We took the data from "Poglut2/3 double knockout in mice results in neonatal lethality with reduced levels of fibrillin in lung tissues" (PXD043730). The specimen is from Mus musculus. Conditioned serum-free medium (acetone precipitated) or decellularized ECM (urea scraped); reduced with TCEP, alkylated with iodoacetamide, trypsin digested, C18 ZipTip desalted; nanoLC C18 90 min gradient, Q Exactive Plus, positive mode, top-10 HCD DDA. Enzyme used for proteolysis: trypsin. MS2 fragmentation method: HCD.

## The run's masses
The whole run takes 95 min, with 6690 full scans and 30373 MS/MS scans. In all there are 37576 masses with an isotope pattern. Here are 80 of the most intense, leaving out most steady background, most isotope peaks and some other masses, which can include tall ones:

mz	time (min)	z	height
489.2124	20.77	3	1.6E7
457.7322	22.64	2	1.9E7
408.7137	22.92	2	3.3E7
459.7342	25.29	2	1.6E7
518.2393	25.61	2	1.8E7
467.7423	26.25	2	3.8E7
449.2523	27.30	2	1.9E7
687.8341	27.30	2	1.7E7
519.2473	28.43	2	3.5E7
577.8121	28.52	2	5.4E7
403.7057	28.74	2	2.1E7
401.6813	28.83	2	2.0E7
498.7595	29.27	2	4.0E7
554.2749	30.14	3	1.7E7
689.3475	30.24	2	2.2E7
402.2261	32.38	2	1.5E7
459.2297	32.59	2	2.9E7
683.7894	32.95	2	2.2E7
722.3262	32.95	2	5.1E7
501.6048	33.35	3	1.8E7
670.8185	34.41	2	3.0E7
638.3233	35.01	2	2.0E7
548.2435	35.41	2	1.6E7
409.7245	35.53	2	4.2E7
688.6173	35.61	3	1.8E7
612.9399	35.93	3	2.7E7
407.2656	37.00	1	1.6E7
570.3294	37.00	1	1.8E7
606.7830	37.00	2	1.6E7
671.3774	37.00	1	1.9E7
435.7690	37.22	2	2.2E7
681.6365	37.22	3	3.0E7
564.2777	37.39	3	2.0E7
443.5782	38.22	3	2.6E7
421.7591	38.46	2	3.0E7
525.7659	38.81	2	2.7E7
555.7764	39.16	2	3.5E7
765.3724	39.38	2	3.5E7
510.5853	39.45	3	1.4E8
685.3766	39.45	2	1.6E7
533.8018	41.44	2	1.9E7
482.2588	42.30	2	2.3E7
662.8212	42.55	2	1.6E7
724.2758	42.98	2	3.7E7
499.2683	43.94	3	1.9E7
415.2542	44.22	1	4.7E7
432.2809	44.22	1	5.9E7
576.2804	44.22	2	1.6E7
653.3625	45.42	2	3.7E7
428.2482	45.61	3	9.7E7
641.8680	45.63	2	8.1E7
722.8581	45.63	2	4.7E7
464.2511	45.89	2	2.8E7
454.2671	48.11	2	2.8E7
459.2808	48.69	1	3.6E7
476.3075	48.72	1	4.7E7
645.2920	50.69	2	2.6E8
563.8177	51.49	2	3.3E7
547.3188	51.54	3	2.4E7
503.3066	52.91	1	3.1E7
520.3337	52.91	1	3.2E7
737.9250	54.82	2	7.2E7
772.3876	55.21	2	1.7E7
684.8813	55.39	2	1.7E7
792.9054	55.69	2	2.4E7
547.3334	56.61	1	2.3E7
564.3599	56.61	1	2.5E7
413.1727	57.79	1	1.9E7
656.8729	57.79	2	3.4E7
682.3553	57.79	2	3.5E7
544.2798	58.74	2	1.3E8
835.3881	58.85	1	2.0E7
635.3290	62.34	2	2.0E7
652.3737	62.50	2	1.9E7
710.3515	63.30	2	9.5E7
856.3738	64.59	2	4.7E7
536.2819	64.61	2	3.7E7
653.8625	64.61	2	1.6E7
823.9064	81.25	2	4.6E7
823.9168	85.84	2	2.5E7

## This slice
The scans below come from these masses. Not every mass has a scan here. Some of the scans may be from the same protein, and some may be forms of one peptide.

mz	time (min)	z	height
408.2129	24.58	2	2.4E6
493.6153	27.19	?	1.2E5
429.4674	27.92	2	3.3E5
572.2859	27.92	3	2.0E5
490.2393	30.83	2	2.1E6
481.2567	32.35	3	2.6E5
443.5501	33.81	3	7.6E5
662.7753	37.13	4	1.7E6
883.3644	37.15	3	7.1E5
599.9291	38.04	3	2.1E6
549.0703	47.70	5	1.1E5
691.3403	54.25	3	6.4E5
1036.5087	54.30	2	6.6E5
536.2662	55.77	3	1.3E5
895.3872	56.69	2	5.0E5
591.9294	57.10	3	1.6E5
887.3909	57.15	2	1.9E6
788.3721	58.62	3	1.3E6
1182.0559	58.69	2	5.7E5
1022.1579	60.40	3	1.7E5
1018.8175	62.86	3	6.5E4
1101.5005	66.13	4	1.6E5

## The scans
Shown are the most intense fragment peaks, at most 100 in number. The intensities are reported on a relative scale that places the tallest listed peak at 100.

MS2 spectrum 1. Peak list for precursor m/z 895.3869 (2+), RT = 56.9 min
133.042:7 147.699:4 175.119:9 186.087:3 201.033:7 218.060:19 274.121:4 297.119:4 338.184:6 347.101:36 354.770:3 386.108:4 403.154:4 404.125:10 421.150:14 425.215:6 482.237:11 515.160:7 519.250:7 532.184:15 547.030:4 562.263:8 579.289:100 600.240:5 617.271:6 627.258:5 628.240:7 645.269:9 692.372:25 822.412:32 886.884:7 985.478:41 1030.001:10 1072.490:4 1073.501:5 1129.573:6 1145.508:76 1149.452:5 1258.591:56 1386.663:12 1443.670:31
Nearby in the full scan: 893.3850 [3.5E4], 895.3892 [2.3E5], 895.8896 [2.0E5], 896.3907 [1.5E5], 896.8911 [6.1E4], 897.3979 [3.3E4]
Identified fragments: none
Rank 1: unknown

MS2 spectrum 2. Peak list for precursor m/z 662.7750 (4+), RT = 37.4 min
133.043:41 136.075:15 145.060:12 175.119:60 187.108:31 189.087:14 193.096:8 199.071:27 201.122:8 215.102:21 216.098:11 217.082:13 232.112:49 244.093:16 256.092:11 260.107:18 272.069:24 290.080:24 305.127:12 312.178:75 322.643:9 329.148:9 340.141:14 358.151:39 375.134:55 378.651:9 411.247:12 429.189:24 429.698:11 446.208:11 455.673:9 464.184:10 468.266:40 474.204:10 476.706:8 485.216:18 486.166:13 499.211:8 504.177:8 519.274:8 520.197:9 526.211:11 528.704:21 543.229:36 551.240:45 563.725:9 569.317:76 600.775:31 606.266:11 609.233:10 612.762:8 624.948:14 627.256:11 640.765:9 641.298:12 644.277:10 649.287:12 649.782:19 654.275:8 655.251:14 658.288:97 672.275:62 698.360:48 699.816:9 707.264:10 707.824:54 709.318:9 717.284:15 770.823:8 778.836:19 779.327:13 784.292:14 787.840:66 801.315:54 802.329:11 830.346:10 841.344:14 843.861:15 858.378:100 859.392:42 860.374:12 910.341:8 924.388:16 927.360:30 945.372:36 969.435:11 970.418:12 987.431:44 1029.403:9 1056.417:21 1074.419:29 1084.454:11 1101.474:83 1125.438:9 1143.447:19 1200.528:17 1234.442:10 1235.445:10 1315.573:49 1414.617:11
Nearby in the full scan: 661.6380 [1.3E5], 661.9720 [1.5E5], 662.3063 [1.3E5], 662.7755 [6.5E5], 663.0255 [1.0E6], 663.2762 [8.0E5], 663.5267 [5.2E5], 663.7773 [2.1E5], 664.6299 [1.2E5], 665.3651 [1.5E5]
Identified fragments: y1 +R 175.119, y2 +H 312.178, y3 +V 411.247, y4 +G 468.266, y5 +T 569.317, y6 +E 698.360, y7 +C[Carbamidomethyl] 858.378, y7^2 429.698, y8 +E 987.431, y9 +N 1101.474, y9^2 551.240, y10 +V 1200.528, y10^2 600.775, y11 +D 1315.573, y11^2 658.288, y12^2 +V 707.824, y13^2 +C[Carbamidomethyl] 787.840, y16^2 +GSE 924.388, b3 +GYH 358.151, b4 +A 429.189, b5 +N 543.229, b6 +E 672.275, b7 +E 801.315, b9 +GS 945.372, b10 +E 1074.419, b11 +C[Carbamidomethyl] 1234.442, y8-NH3 970.418, y8-H2O^2 485.216, y9-NH3 1084.454, y11-H2O^2 649.287, y11-NH3^2 649.782, y13-H2O^2 778.836, y13-NH3^2 779.327, b3-H2O 340.141, b5-NH3 526.211, b6-NH3 655.251, b7-NH3 784.292, b9-H2O 927.360, b9-H2O^2 464.184, b10-H2O^2 528.704, a2 193.096, a6 644.277, internal GS 145.060, internal VD-CO 187.108, internal SE-CO 189.087, internal SE-H2O 199.071, internal VD 215.102, internal NE-CO 216.098, internal SE 217.082, internal C[Carbamidomethyl]V-CO 232.112, internal NE 244.093, internal C[Carbamidomethyl]V 260.107, internal EC[Carbamidomethyl]-H2O 272.069, internal EC[Carbamidomethyl] 290.080, internal DVN 329.148, internal C[Carbamidomethyl]VD 375.134, internal C[Carbamidomethyl]VDV 474.204, internal EC[Carbamidomethyl]VD 504.177, immonium C(cam) 133.043, immonium Y 136.075, b11 iso1 1235.445
Rank 1: GYHANEEGSEC[Carbamidomethyl]VDVNEC[Carbamidomethyl]ETGVHR (confident)
Source protein: Fibulin-2 (Fbln2, P37889)

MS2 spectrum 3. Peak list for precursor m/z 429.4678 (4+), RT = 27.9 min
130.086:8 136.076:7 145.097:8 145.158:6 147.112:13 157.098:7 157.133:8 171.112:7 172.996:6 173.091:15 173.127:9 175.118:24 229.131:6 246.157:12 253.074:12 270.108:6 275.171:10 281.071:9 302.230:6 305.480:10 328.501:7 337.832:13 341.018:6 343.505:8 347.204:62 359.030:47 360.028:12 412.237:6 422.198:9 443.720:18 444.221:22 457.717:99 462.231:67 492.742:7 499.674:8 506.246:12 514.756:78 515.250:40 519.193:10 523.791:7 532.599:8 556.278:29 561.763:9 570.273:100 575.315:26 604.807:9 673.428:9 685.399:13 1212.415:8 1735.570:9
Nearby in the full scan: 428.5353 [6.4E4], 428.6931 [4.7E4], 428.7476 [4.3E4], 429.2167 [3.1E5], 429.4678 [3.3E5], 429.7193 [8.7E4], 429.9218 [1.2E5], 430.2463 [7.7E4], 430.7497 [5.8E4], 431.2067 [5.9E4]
Identified fragments: y1 +R 175.118, y2 +A 246.157, y3 +T 347.204, y4 +D 462.231, y5 +L 575.315, b7^2 422.198, b8^2 +A 457.717, b8^3 305.480, b9^2 +P 506.246, b9^3 337.832, b10^2 +Q 570.273, y2-NH3 229.131, y4-H2O 444.221, b10-NH3^2 561.763, internal TA-CO 145.097, internal TA 173.091
Rank 1: TC[Carbamidomethyl]RPDRGAPQLDTAR at M+1 (confident)
Source protein: Fibulin-2 (Fbln2, P37889)

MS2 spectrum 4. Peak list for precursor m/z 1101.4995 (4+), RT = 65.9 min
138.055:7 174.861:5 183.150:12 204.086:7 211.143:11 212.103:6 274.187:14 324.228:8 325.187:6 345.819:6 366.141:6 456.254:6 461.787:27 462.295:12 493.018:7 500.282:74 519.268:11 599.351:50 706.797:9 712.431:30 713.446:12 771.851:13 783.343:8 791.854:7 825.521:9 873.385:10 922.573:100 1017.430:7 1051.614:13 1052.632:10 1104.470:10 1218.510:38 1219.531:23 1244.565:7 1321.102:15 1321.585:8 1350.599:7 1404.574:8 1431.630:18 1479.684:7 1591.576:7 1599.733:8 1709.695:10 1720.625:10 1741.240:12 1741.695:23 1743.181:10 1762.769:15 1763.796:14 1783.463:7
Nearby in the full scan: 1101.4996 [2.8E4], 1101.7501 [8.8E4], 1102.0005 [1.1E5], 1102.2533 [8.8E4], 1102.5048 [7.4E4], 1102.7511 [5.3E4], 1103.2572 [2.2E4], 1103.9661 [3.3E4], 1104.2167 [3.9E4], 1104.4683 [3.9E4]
Identified fragments: y2 +VR 274.187, y4 +PE 500.282, y5 +V 599.351, y6 +I 712.431, y7 +L 825.521, y8 +P 922.573, y8^2 461.787, y9 +E 1051.614, y22^2 1321.102, b4 456.254, b9 1017.430, b10 +S 1104.470, b11 +N 1218.510, b14^2 +PNL 771.851, b15 +G 1599.733, b16 +Y 1762.769, b13-NH3^2 706.797, b15-NH3^2 791.854, b16-NH3^2 873.385, b24-NH3^2 1350.599, internal PL-CO 183.150, internal PL 211.143, internal NP 212.103, internal PLI 324.228, internal PNL 325.187
Rank 1: VRAEGQSC[Carbamidomethyl]ESNPNLGYPC[Carbamidomethyl]NHVM[Oxidation]LSC[Carbamidomethyl]C[Carbamidomethyl]EGEEPLIVPEVR (probable)
Source protein: Fibulin-2 (Fbln2, P37889)

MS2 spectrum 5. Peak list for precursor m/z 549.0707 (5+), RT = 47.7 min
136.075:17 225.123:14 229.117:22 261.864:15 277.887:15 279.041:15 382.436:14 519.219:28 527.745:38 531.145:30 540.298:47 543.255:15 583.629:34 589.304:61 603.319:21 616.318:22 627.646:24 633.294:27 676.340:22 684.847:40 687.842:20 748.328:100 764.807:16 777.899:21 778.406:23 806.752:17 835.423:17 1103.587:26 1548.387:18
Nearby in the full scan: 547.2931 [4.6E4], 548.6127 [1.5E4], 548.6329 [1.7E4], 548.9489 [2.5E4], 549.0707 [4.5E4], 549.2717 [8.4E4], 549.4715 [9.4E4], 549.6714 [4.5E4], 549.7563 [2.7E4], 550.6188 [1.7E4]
Identified fragments: y12^2 616.318, y13^2 +H 684.847, y15^2 +SV 777.899, y17^3 +PN 589.304, y18^3 +D 627.646, b5 633.294, b6 +D 748.328, y13-NH3^2 676.340, internal DI 229.117, y15^2 iso1 778.406
Rank 1: FRAEEDIDPNSVHSVPRGDLDGSTK (probable)
Source protein: Fibulin-2 (Fbln2, P37889)

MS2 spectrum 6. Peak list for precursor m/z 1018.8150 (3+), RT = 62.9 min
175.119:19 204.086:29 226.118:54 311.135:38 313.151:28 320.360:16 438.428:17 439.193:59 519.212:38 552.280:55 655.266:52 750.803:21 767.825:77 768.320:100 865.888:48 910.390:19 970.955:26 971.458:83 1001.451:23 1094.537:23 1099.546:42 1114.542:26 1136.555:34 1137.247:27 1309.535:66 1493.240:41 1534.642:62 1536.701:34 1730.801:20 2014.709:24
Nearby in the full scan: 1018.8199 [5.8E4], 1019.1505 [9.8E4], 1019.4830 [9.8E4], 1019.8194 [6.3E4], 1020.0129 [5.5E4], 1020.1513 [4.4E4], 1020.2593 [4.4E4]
Identified fragments: y1 +R 175.119, y11 1309.535, y11^2 655.266, y13 +PQ 1534.642, y13^2 767.825, y15^2 +PV 865.888, y17^2 +PL 970.955, b10 1001.451, b11 +I 1114.542, internal PNT 313.151, y13^2 iso1 768.320
Rank 1: SESAQVSPNTIPLPVPQPNTC[Trioxidation]KDNGPC[Carbamidomethyl]R (unlikely)
Source protein: Fibulin-2 (Fbln2, P37889), if the peptide is right

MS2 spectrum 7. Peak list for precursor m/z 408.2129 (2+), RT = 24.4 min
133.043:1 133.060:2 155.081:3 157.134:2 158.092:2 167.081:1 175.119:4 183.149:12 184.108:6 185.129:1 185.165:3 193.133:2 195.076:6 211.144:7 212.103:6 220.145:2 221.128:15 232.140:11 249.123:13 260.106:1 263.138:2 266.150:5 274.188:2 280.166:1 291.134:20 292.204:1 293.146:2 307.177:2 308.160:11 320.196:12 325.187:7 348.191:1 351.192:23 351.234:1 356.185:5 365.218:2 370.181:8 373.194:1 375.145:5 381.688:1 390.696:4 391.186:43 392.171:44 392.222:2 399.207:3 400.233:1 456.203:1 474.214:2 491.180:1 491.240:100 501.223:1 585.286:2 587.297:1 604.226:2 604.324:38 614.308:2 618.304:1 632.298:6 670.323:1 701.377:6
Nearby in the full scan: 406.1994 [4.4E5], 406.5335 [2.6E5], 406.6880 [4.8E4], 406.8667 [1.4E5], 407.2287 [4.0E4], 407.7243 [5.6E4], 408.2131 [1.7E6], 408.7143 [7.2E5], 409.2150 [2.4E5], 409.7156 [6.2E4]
Identified fragments: y1 +R 175.119, y2 +G 232.140, y3 +C[Carbamidomethyl] 392.171, y4 +V 491.240, y5 +L 604.324, y6 +P 701.377, y6^2 351.192, b2 +NP 212.103, b3 +L 325.187, y1-NH3 158.092, y3-NH3 375.145, y4-NH3 474.214, y5-NH3 587.297, b2-NH3 195.076, b3-H2O 307.177, b3-NH3 308.160, a2 184.108, p-H2O^2 399.207, internal PL-CO 183.149, internal PL 211.144, internal VC[Carbamidomethyl] 260.106, immonium C(cam) 133.043
Rank 1: NPLVC[Carbamidomethyl]GR (confident)
Source protein: Fibulin-2 (Fbln2, P37889)

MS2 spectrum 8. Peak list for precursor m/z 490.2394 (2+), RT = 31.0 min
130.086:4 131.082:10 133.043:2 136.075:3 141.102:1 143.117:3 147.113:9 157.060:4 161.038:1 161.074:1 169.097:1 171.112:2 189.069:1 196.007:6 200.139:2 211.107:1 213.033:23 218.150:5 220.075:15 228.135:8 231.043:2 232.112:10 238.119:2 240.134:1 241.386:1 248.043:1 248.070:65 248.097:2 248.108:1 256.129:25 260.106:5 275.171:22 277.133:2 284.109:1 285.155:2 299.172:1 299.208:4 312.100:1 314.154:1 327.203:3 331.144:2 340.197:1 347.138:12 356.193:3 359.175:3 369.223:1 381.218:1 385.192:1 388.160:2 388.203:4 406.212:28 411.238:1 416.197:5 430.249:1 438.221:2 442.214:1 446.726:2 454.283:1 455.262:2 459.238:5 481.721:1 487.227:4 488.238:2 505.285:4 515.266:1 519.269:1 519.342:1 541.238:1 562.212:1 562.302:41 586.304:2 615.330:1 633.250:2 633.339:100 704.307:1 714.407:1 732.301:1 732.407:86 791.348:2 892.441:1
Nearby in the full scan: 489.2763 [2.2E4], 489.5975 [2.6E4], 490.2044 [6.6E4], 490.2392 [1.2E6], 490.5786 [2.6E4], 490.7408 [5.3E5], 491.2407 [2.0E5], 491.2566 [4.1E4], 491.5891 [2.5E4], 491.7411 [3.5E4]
Identified fragments: y1 +K 147.113, y2 +A 218.150, y3 +G 275.171, y4 +M 406.212, y5 +V 505.285, y6 +G 562.302, y7 +A 633.339, y8 +V 732.407, y9 +C[Carbamidomethyl] 892.441, y9^2 446.726, b2 +SC[Carbamidomethyl] 248.070, b3 +V 347.138, y1-NH3 130.086, y2-H2O 200.139, y4-H2O 388.203, a2 220.075, p-NH3^2 481.721, internal VA-CO 143.117, internal MG-CO 161.074, internal VA 171.112, internal MG 189.069, internal VAG 228.135, internal C[Carbamidomethyl]V-CO 232.112, internal C[Carbamidomethyl]V 260.106, internal VAGV 327.203, internal C[Carbamidomethyl]VA 331.144, internal AGVM 359.175, immonium C(cam) 133.043
Rank 1: SC[Carbamidomethyl]VAGVMGAK (confident)
Source protein: Fibulin-2 (Fbln2, P37889)

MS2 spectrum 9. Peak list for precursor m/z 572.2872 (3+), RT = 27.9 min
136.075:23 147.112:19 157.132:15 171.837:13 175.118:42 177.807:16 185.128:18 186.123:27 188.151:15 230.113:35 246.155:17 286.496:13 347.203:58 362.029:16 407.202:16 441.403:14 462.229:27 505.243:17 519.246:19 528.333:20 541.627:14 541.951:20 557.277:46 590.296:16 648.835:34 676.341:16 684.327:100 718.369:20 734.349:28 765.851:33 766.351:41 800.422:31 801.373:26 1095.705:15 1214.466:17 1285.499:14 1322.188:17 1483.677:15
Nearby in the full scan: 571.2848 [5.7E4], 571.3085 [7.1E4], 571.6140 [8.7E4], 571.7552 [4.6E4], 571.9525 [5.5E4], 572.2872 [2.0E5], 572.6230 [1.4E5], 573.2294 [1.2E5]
Identified fragments: y1 +R 175.118, y2 +A 246.155, y3 +T 347.203, y4 +D 462.229, y7 +PQL 800.422, y12^2 648.835, b12^2 684.327, y13-NH3^2 718.369
Rank 1: TC[Carbamidomethyl]RPDRGAPQLDTAR at M+1 (probable)
Source protein: Fibulin-2 (Fbln2, P37889)

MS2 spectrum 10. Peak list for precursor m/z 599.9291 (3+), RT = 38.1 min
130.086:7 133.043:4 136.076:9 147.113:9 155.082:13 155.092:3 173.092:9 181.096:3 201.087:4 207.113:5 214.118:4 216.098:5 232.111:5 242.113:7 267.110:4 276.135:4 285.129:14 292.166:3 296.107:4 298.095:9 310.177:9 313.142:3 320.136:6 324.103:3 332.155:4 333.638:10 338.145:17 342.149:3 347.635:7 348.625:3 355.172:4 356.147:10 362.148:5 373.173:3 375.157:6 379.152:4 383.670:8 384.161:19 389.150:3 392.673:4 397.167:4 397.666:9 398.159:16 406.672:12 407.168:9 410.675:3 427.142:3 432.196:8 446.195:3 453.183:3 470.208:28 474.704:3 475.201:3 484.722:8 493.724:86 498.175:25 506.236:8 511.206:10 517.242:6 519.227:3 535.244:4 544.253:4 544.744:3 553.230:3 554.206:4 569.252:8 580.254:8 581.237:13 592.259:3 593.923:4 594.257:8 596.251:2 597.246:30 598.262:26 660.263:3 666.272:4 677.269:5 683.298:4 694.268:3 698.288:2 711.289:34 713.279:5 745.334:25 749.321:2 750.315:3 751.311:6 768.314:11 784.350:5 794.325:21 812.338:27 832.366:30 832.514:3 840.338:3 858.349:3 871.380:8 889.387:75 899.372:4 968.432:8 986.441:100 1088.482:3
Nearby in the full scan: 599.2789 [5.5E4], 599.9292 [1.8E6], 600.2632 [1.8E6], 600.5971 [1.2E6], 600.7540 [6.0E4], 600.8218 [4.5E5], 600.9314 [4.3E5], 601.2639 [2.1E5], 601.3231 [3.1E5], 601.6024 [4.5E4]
Identified fragments: y1 +K 147.113, y2 +Y 310.177, y3 +C[Carbamidomethyl] 470.208, y4 +Q 598.262, y5 +F 745.334, y5^2 373.173, y6 +S 832.366, y7 +G 889.387, y8 +P 986.441, y8^2 493.724, y9^2 +T 544.253, b2 +AE 201.087, b3 +H 338.145, b4 +C[Carbamidomethyl] 498.175, b5 +V 597.246, b6 +N 711.289, b6^2 356.147, b7 +T 812.338, b7^2 406.672, y1-NH3 130.086, y2-H2O 292.166, y3-NH3 453.183, y4-H2O 580.254, y4-NH3 581.237, y7-H2O 871.380, y8-H2O 968.432, y8-H2O^2 484.722, y9-H2O^2 535.244, y10-H2O^2 592.259, b3-H2O 320.136, b6-NH3 694.268, b6-NH3^2 347.635, b7-H2O 794.325, b7-H2O^2 397.666, b7-NH3^2 398.159, b8-H2O^2 446.195, b9-H2O^2 474.704, b9-NH3^2 475.201, a2 173.092, a5 569.252, a6 683.298, p-H2O^3 593.923, p-NH3^3 594.257, internal PG 155.082, internal VN 214.118, internal NT 216.098, internal PGS 242.113, internal EH 267.110, internal FQ 276.135, internal C[Carbamidomethyl]Y-CO 296.107, internal HC[Carbamidomethyl] 298.095, internal C[Carbamidomethyl]Y 324.103, internal HC[Carbamidomethyl]V 397.167, internal EHC[Carbamidomethyl] 427.142, internal HC[Carbamidomethyl]VN 511.206, internal PGSFQ 517.242, internal PGSFQC[Carbamidomethyl] 677.269, immonium C(cam) 133.043, immonium Y 136.076
Rank 1: AEHC[Carbamidomethyl]VNTPGSFQC[Carbamidomethyl]YK (confident)
Source protein: Fibulin-2 (Fbln2, P37889)

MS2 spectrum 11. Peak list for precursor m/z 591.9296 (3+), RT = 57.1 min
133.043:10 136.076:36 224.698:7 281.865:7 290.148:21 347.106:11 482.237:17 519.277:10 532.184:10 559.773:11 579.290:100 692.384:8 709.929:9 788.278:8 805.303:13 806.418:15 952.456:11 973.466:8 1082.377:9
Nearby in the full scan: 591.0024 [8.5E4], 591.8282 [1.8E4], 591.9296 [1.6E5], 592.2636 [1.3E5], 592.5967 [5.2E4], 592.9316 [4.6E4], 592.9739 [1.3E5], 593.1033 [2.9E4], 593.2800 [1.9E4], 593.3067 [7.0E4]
Identified fragments: y4 482.237, y5 +P 579.290, y5^2 290.148, y6 +L 692.384, y7 +N 806.418, b3 +C[Carbamidomethyl]GE 347.106, b5 +GQ 532.184, b7 +LC[Carbamidomethyl] 805.303, y8-NH3 952.456, b7-NH3 788.278, a1 133.043, immonium Y 136.076
Rank 1: C[Carbamidomethyl]GEGQLC[Carbamidomethyl]YNLPGSYR (confident)
Source protein: Fibulin-2 (Fbln2, P37889)

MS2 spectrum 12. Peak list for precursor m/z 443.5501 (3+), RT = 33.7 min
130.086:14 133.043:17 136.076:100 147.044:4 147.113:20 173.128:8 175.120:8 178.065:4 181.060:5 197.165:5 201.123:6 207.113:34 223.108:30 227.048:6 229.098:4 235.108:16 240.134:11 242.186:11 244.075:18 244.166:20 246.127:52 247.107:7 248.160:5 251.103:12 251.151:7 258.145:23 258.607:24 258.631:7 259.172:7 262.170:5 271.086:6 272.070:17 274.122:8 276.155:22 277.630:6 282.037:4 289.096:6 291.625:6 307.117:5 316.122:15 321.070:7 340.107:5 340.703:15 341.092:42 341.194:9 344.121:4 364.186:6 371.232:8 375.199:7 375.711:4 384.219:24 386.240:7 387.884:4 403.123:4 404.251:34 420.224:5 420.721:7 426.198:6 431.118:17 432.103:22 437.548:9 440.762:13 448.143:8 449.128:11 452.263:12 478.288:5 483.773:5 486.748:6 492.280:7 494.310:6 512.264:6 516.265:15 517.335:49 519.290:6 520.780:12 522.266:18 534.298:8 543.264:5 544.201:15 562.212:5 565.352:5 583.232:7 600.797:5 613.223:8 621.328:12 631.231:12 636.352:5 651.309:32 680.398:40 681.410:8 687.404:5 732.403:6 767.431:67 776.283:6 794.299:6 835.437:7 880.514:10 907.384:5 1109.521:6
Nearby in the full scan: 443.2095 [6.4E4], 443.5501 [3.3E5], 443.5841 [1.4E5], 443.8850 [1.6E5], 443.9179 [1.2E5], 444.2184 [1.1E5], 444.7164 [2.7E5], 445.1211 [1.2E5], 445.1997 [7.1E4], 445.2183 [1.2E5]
Identified fragments: y1 +K 147.113, y2 +E 276.155, y3 +K 404.251, y4 +L 517.335, y4^2 259.172, y5 +Y 680.398, y5^2 340.703, y6 +S 767.431, y6^2 384.219, y7 +I 880.514, y7^2 440.762, y8^2 +C[Carbamidomethyl] 520.780, y9^2 +C[Carbamidomethyl] 600.797, b2 +QC[Carbamidomethyl] 289.096, b3 +C[Carbamidomethyl] 449.128, b4 +I 562.212, y1-NH3 130.086, y2-H2O 258.145, y3-H2O 386.240, y8-NH3^2 512.264, b2-H2O 271.086, b2-NH3 272.070, b3-H2O 431.118, b3-NH3 432.103, b4-H2O 544.201, b5-H2O 631.231, b6-H2O 794.299, b7-H2O 907.384, p-H2O^3 437.548, internal IS-CO 173.128, internal IS 201.123, internal SY-CO 223.108, internal LK 242.186, internal C[Carbamidomethyl]I-CO 246.127, internal SY 251.103, internal C[Carbamidomethyl]I 274.122, internal C[Carbamidomethyl]C[Carbamidomethyl] 321.070, internal ISY 364.186, internal LKE 371.232, internal SYLK 492.280, immonium C(cam) 133.043, immonium Y 136.076
Rank 1: QC[Carbamidomethyl]C[Carbamidomethyl]ISYLKEK (confident)
Source protein: Fibulin-2 (Fbln2, P37889)

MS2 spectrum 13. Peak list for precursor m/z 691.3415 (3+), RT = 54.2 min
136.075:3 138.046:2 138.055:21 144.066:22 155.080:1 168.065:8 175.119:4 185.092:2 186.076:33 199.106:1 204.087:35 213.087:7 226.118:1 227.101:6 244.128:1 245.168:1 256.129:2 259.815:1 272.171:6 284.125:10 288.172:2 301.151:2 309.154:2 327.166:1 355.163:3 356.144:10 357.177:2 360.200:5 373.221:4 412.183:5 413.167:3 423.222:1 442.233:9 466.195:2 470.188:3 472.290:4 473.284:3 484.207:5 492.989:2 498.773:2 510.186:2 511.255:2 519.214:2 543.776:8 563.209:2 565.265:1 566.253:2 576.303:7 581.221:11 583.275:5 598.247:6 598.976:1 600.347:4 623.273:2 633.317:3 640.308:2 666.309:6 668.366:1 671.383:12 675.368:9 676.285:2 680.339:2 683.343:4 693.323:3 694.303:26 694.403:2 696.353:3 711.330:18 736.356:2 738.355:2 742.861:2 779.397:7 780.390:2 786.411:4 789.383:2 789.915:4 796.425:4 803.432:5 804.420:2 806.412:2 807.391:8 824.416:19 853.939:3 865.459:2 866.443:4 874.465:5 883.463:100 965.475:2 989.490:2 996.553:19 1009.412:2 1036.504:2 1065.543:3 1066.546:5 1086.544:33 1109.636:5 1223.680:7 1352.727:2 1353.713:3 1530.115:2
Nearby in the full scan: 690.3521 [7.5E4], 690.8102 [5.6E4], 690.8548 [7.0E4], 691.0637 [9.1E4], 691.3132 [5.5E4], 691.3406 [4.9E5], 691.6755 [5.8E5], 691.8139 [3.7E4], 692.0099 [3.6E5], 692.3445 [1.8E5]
Identified fragments: y1 +R 175.119, y2 +P 272.171, y3 +T 373.221, y4 +V 472.290, y5 +Q 600.347, y6 +A 671.383, y7 +D 786.411, y8 +P 883.463, y8^2 442.233, y9 +I 996.553, y9^2 498.773, y10 +L 1109.636, y11 +N 1223.680, y12 +E 1352.727, y14^2 +PE 789.915, b3 +AGP 226.118, b4 +E 355.163, b5 +E 484.207, b6 +N 598.247, b7 +L 711.330, b8 +I 824.416, b10 +PD 1036.504, y8-H2O 865.459, y8-NH3 866.443, b5-H2O 466.195, b6-NH3 581.221, b7-H2O 693.323, b7-NH3 694.303, b8-H2O 806.412, b8-NH3 807.391, a4 327.166, a8 796.425, HexNAc fragment oxonium 138.055, HexNAc fragment oxonium 144.066, HexNAc-2H2O oxonium 168.065, HexNAc-H2O oxonium 186.076, HexNAc oxonium 204.087, Y0^2 853.939, internal GP 155.080, internal PD-CO 185.092, internal TP 199.106, internal PD 213.087, internal PE 227.101, internal GPE 284.125, internal PEE 356.144, internal ENL 357.177, internal PDAQ 412.183, internal GPEE 413.167, internal PEEN 470.188, internal PDAQV 511.255, internal PEENL 583.275, internal PEENLI 696.353
Rank 1: AGPEENLIPDAQVT[Glycan:O-HexNAc1Hex1]PR (probable)
Source protein: Fibulin-2 (Fbln2, P37889)

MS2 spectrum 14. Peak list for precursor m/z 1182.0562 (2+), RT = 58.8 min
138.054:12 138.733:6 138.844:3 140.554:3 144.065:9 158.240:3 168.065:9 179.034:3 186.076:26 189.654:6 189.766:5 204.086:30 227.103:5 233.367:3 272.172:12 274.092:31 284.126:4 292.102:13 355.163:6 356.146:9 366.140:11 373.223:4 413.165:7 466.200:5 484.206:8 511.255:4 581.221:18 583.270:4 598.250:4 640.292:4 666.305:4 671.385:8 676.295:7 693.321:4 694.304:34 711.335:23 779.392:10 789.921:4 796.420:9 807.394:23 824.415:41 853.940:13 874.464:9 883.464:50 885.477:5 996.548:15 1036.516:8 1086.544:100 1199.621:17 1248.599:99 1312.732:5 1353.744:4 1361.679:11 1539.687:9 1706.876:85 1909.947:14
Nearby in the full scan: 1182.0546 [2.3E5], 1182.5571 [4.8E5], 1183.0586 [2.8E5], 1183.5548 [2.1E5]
Identified fragments: y2 +PR 272.172, y3 +T 373.223, y6 +AQV 671.385, y8 +PD 883.464, y9 +I 996.548, y14^2 789.921, b4 355.163, b5 +E 484.206, b6 +N 598.250, b7 +L 711.335, b8 +I 824.415, b5-H2O 466.200, b6-NH3 581.221, b7-H2O 693.321, b7-NH3 694.304, b8-NH3 807.394, a8 796.420, HexNAc fragment oxonium 138.054, HexNAc fragment oxonium 144.065, HexNAc-2H2O oxonium 168.065, HexNAc-H2O oxonium 186.076, HexNAc oxonium 204.086, NeuAc-H2O oxonium 274.092, NeuAc oxonium 292.102, HexHexNAc oxonium 366.140, Y0^2 853.940, Y0 1706.876, Y1 1909.947, internal PE 227.103, internal GPE 284.126, internal PEE 356.146, internal GPEE 413.165, internal PDAQV 511.255, internal PEENL 583.270
Rank 1: AGPEENLIPDAQVT[Glycan:O-HexNAc1Hex1NeuAc1]PR (probable)
Source protein: Fibulin-2 (Fbln2, P37889)

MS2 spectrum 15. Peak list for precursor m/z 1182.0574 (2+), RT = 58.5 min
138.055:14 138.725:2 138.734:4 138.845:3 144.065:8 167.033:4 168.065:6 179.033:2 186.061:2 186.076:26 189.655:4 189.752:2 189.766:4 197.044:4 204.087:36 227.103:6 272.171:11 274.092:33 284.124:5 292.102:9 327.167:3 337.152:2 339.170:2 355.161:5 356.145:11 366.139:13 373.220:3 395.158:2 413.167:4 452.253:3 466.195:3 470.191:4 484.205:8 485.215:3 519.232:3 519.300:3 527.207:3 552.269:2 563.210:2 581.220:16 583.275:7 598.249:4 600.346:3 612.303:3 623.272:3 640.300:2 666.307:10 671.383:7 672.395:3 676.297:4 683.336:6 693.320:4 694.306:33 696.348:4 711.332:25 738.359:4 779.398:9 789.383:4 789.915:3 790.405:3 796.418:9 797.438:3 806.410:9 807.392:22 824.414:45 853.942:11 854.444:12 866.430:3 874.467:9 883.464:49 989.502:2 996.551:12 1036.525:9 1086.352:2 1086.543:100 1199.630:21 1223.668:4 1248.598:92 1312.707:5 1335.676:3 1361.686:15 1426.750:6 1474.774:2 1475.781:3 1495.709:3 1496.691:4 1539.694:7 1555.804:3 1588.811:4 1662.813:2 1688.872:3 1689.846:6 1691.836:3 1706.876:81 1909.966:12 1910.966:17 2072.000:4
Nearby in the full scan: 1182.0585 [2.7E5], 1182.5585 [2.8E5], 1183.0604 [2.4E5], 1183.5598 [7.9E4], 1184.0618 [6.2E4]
Identified fragments: y2 +PR 272.171, y3 +T 373.220, y5 +QV 600.346, y6 +A 671.383, y8 +PD 883.464, y9 +I 996.551, y11 +NL 1223.668, y14^2 +PEE 789.915, b4 355.161, b5 +E 484.205, b6 +N 598.249, b7 +L 711.332, b8 +I 824.414, y8-NH3 866.430, b4-H2O 337.152, b5-H2O 466.195, b6-NH3 581.220, b7-H2O 693.320, b7-NH3 694.306, b8-H2O 806.410, b8-NH3 807.392, a4 327.167, a7 683.336, a8 796.418, HexNAc fragment oxonium 138.055, HexNAc fragment oxonium 144.065, HexNAc-2H2O oxonium 168.065, HexNAc-H2O oxonium 186.076, HexNAc oxonium 204.087, NeuAc-H2O oxonium 274.092, NeuAc oxonium 292.102, HexHexNAc oxonium 366.139, Y0^2 853.942, Y0 1706.876, Y1 1909.966, internal PE 227.103, internal GPE 284.124, internal PEE 356.145, internal GPEE 413.167, internal PEEN 470.191, internal PEENL 583.275, internal PDAQVT 612.303, Y0^2 iso1 854.444, Y1 iso1 1910.966
Rank 1: AGPEENLIPDAQVT[Glycan:O-HexNAc1Hex1NeuAc1]PR (probable)
Source protein: Fibulin-2 (Fbln2, P37889)

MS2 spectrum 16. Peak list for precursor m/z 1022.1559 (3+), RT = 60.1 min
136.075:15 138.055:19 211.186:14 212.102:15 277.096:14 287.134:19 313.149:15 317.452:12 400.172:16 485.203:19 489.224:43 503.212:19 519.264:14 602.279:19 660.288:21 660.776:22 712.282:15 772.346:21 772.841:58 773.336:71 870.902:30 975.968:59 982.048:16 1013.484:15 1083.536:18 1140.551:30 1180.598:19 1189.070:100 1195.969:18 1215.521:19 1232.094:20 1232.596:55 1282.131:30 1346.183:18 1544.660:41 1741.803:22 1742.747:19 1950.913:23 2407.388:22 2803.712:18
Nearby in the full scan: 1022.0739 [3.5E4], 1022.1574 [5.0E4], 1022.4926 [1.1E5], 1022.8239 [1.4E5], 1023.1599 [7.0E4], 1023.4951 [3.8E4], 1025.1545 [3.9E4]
Identified fragments: y4 489.224, y11^2 660.288, y13 +PQ 1544.660, y13^2 772.841, y15^2 +PV 870.902, y17 +PL 1950.913, y17^2 975.968, y22^2 1232.094, b5 503.212, b6 +V 602.279, b5-H2O 485.203, internal SAQ 287.134, y13^2 iso1 773.336, y22^2 iso1 1232.596
Rank 1: SESAQVSPNTIPLPVPQPNTC[Carbamidomethyl]KDN[Deamidated]GPC[Carbamidomethyl]R (probable)
Source protein: Fibulin-2 (Fbln2, P37889)

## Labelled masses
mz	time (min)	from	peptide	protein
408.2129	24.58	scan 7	NPLVC[Carbamidomethyl]GR	Fbln2
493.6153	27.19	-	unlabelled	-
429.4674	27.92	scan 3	TC[Carbamidomethyl]RPDRGAPQLDTAR at M+1	Fbln2
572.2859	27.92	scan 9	TC[Carbamidomethyl]RPDRGAPQLDTAR at M+1	Fbln2
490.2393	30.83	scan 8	SC[Carbamidomethyl]VAGVMGAK	Fbln2
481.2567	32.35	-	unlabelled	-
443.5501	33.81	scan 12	QC[Carbamidomethyl]C[Carbamidomethyl]ISYLKEK	Fbln2
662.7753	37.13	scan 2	GYHANEEGSEC[Carbamidomethyl]VDVNEC[Carbamidomethyl]ETGVHR	Fbln2
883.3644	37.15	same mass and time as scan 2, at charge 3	GYHANEEGSEC[Carbamidomethyl]VDVNEC[Carbamidomethyl]ETGVHR	Fbln2
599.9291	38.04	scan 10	AEHC[Carbamidomethyl]VNTPGSFQC[Carbamidomethyl]YK	Fbln2
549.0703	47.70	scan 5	FRAEEDIDPNSVHSVPRGDLDGSTK	Fbln2
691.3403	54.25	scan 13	AGPEENLIPDAQVT[Glycan:O-HexNAc1Hex1]PR	Fbln2
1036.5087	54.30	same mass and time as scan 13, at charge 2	AGPEENLIPDAQVT[Glycan:O-HexNAc1Hex1]PR	Fbln2
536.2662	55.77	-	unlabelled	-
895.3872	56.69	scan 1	unlabelled	-
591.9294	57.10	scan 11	C[Carbamidomethyl]GEGQLC[Carbamidomethyl]YNLPGSYR	Fbln2
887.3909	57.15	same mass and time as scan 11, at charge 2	C[Carbamidomethyl]GEGQLC[Carbamidomethyl]YNLPGSYR	Fbln2
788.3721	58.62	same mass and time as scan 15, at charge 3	AGPEENLIPDAQVT[Glycan:O-HexNAc1Hex1NeuAc1]PR	Fbln2
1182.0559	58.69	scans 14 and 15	AGPEENLIPDAQVT[Glycan:O-HexNAc1Hex1NeuAc1]PR	Fbln2
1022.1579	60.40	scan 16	SESAQVSPNTIPLPVPQPNTC[Carbamidomethyl]KDN[Deamidated]GPC[Carbamidomethyl]R	Fbln2
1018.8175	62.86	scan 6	SESAQVSPNTIPLPVPQPNTC[Trioxidation]KDNGPC[Carbamidomethyl]R (only a guess)	Fbln2, if the peptide is right
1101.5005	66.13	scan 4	VRAEGQSC[Carbamidomethyl]ESNPNLGYPC[Carbamidomethyl]NHVM[Oxidation]LSC[Carbamidomethyl]C[Carbamidomethyl]EGEEPLIVPEVR	Fbln2

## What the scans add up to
- Scans 2, 3, 4, 5, 7, 8, 9, 10, 11, 12, 13, 14, 15 and 16: 11 peptides of Fibulin-2 (Fbln2, P37889). These scans cover residues 320-335, 405-429, 468-487, 518-555, 633-647, 653-680, 770-784 and 876-920 of its 1221 residues. Scan 6 may belong here too.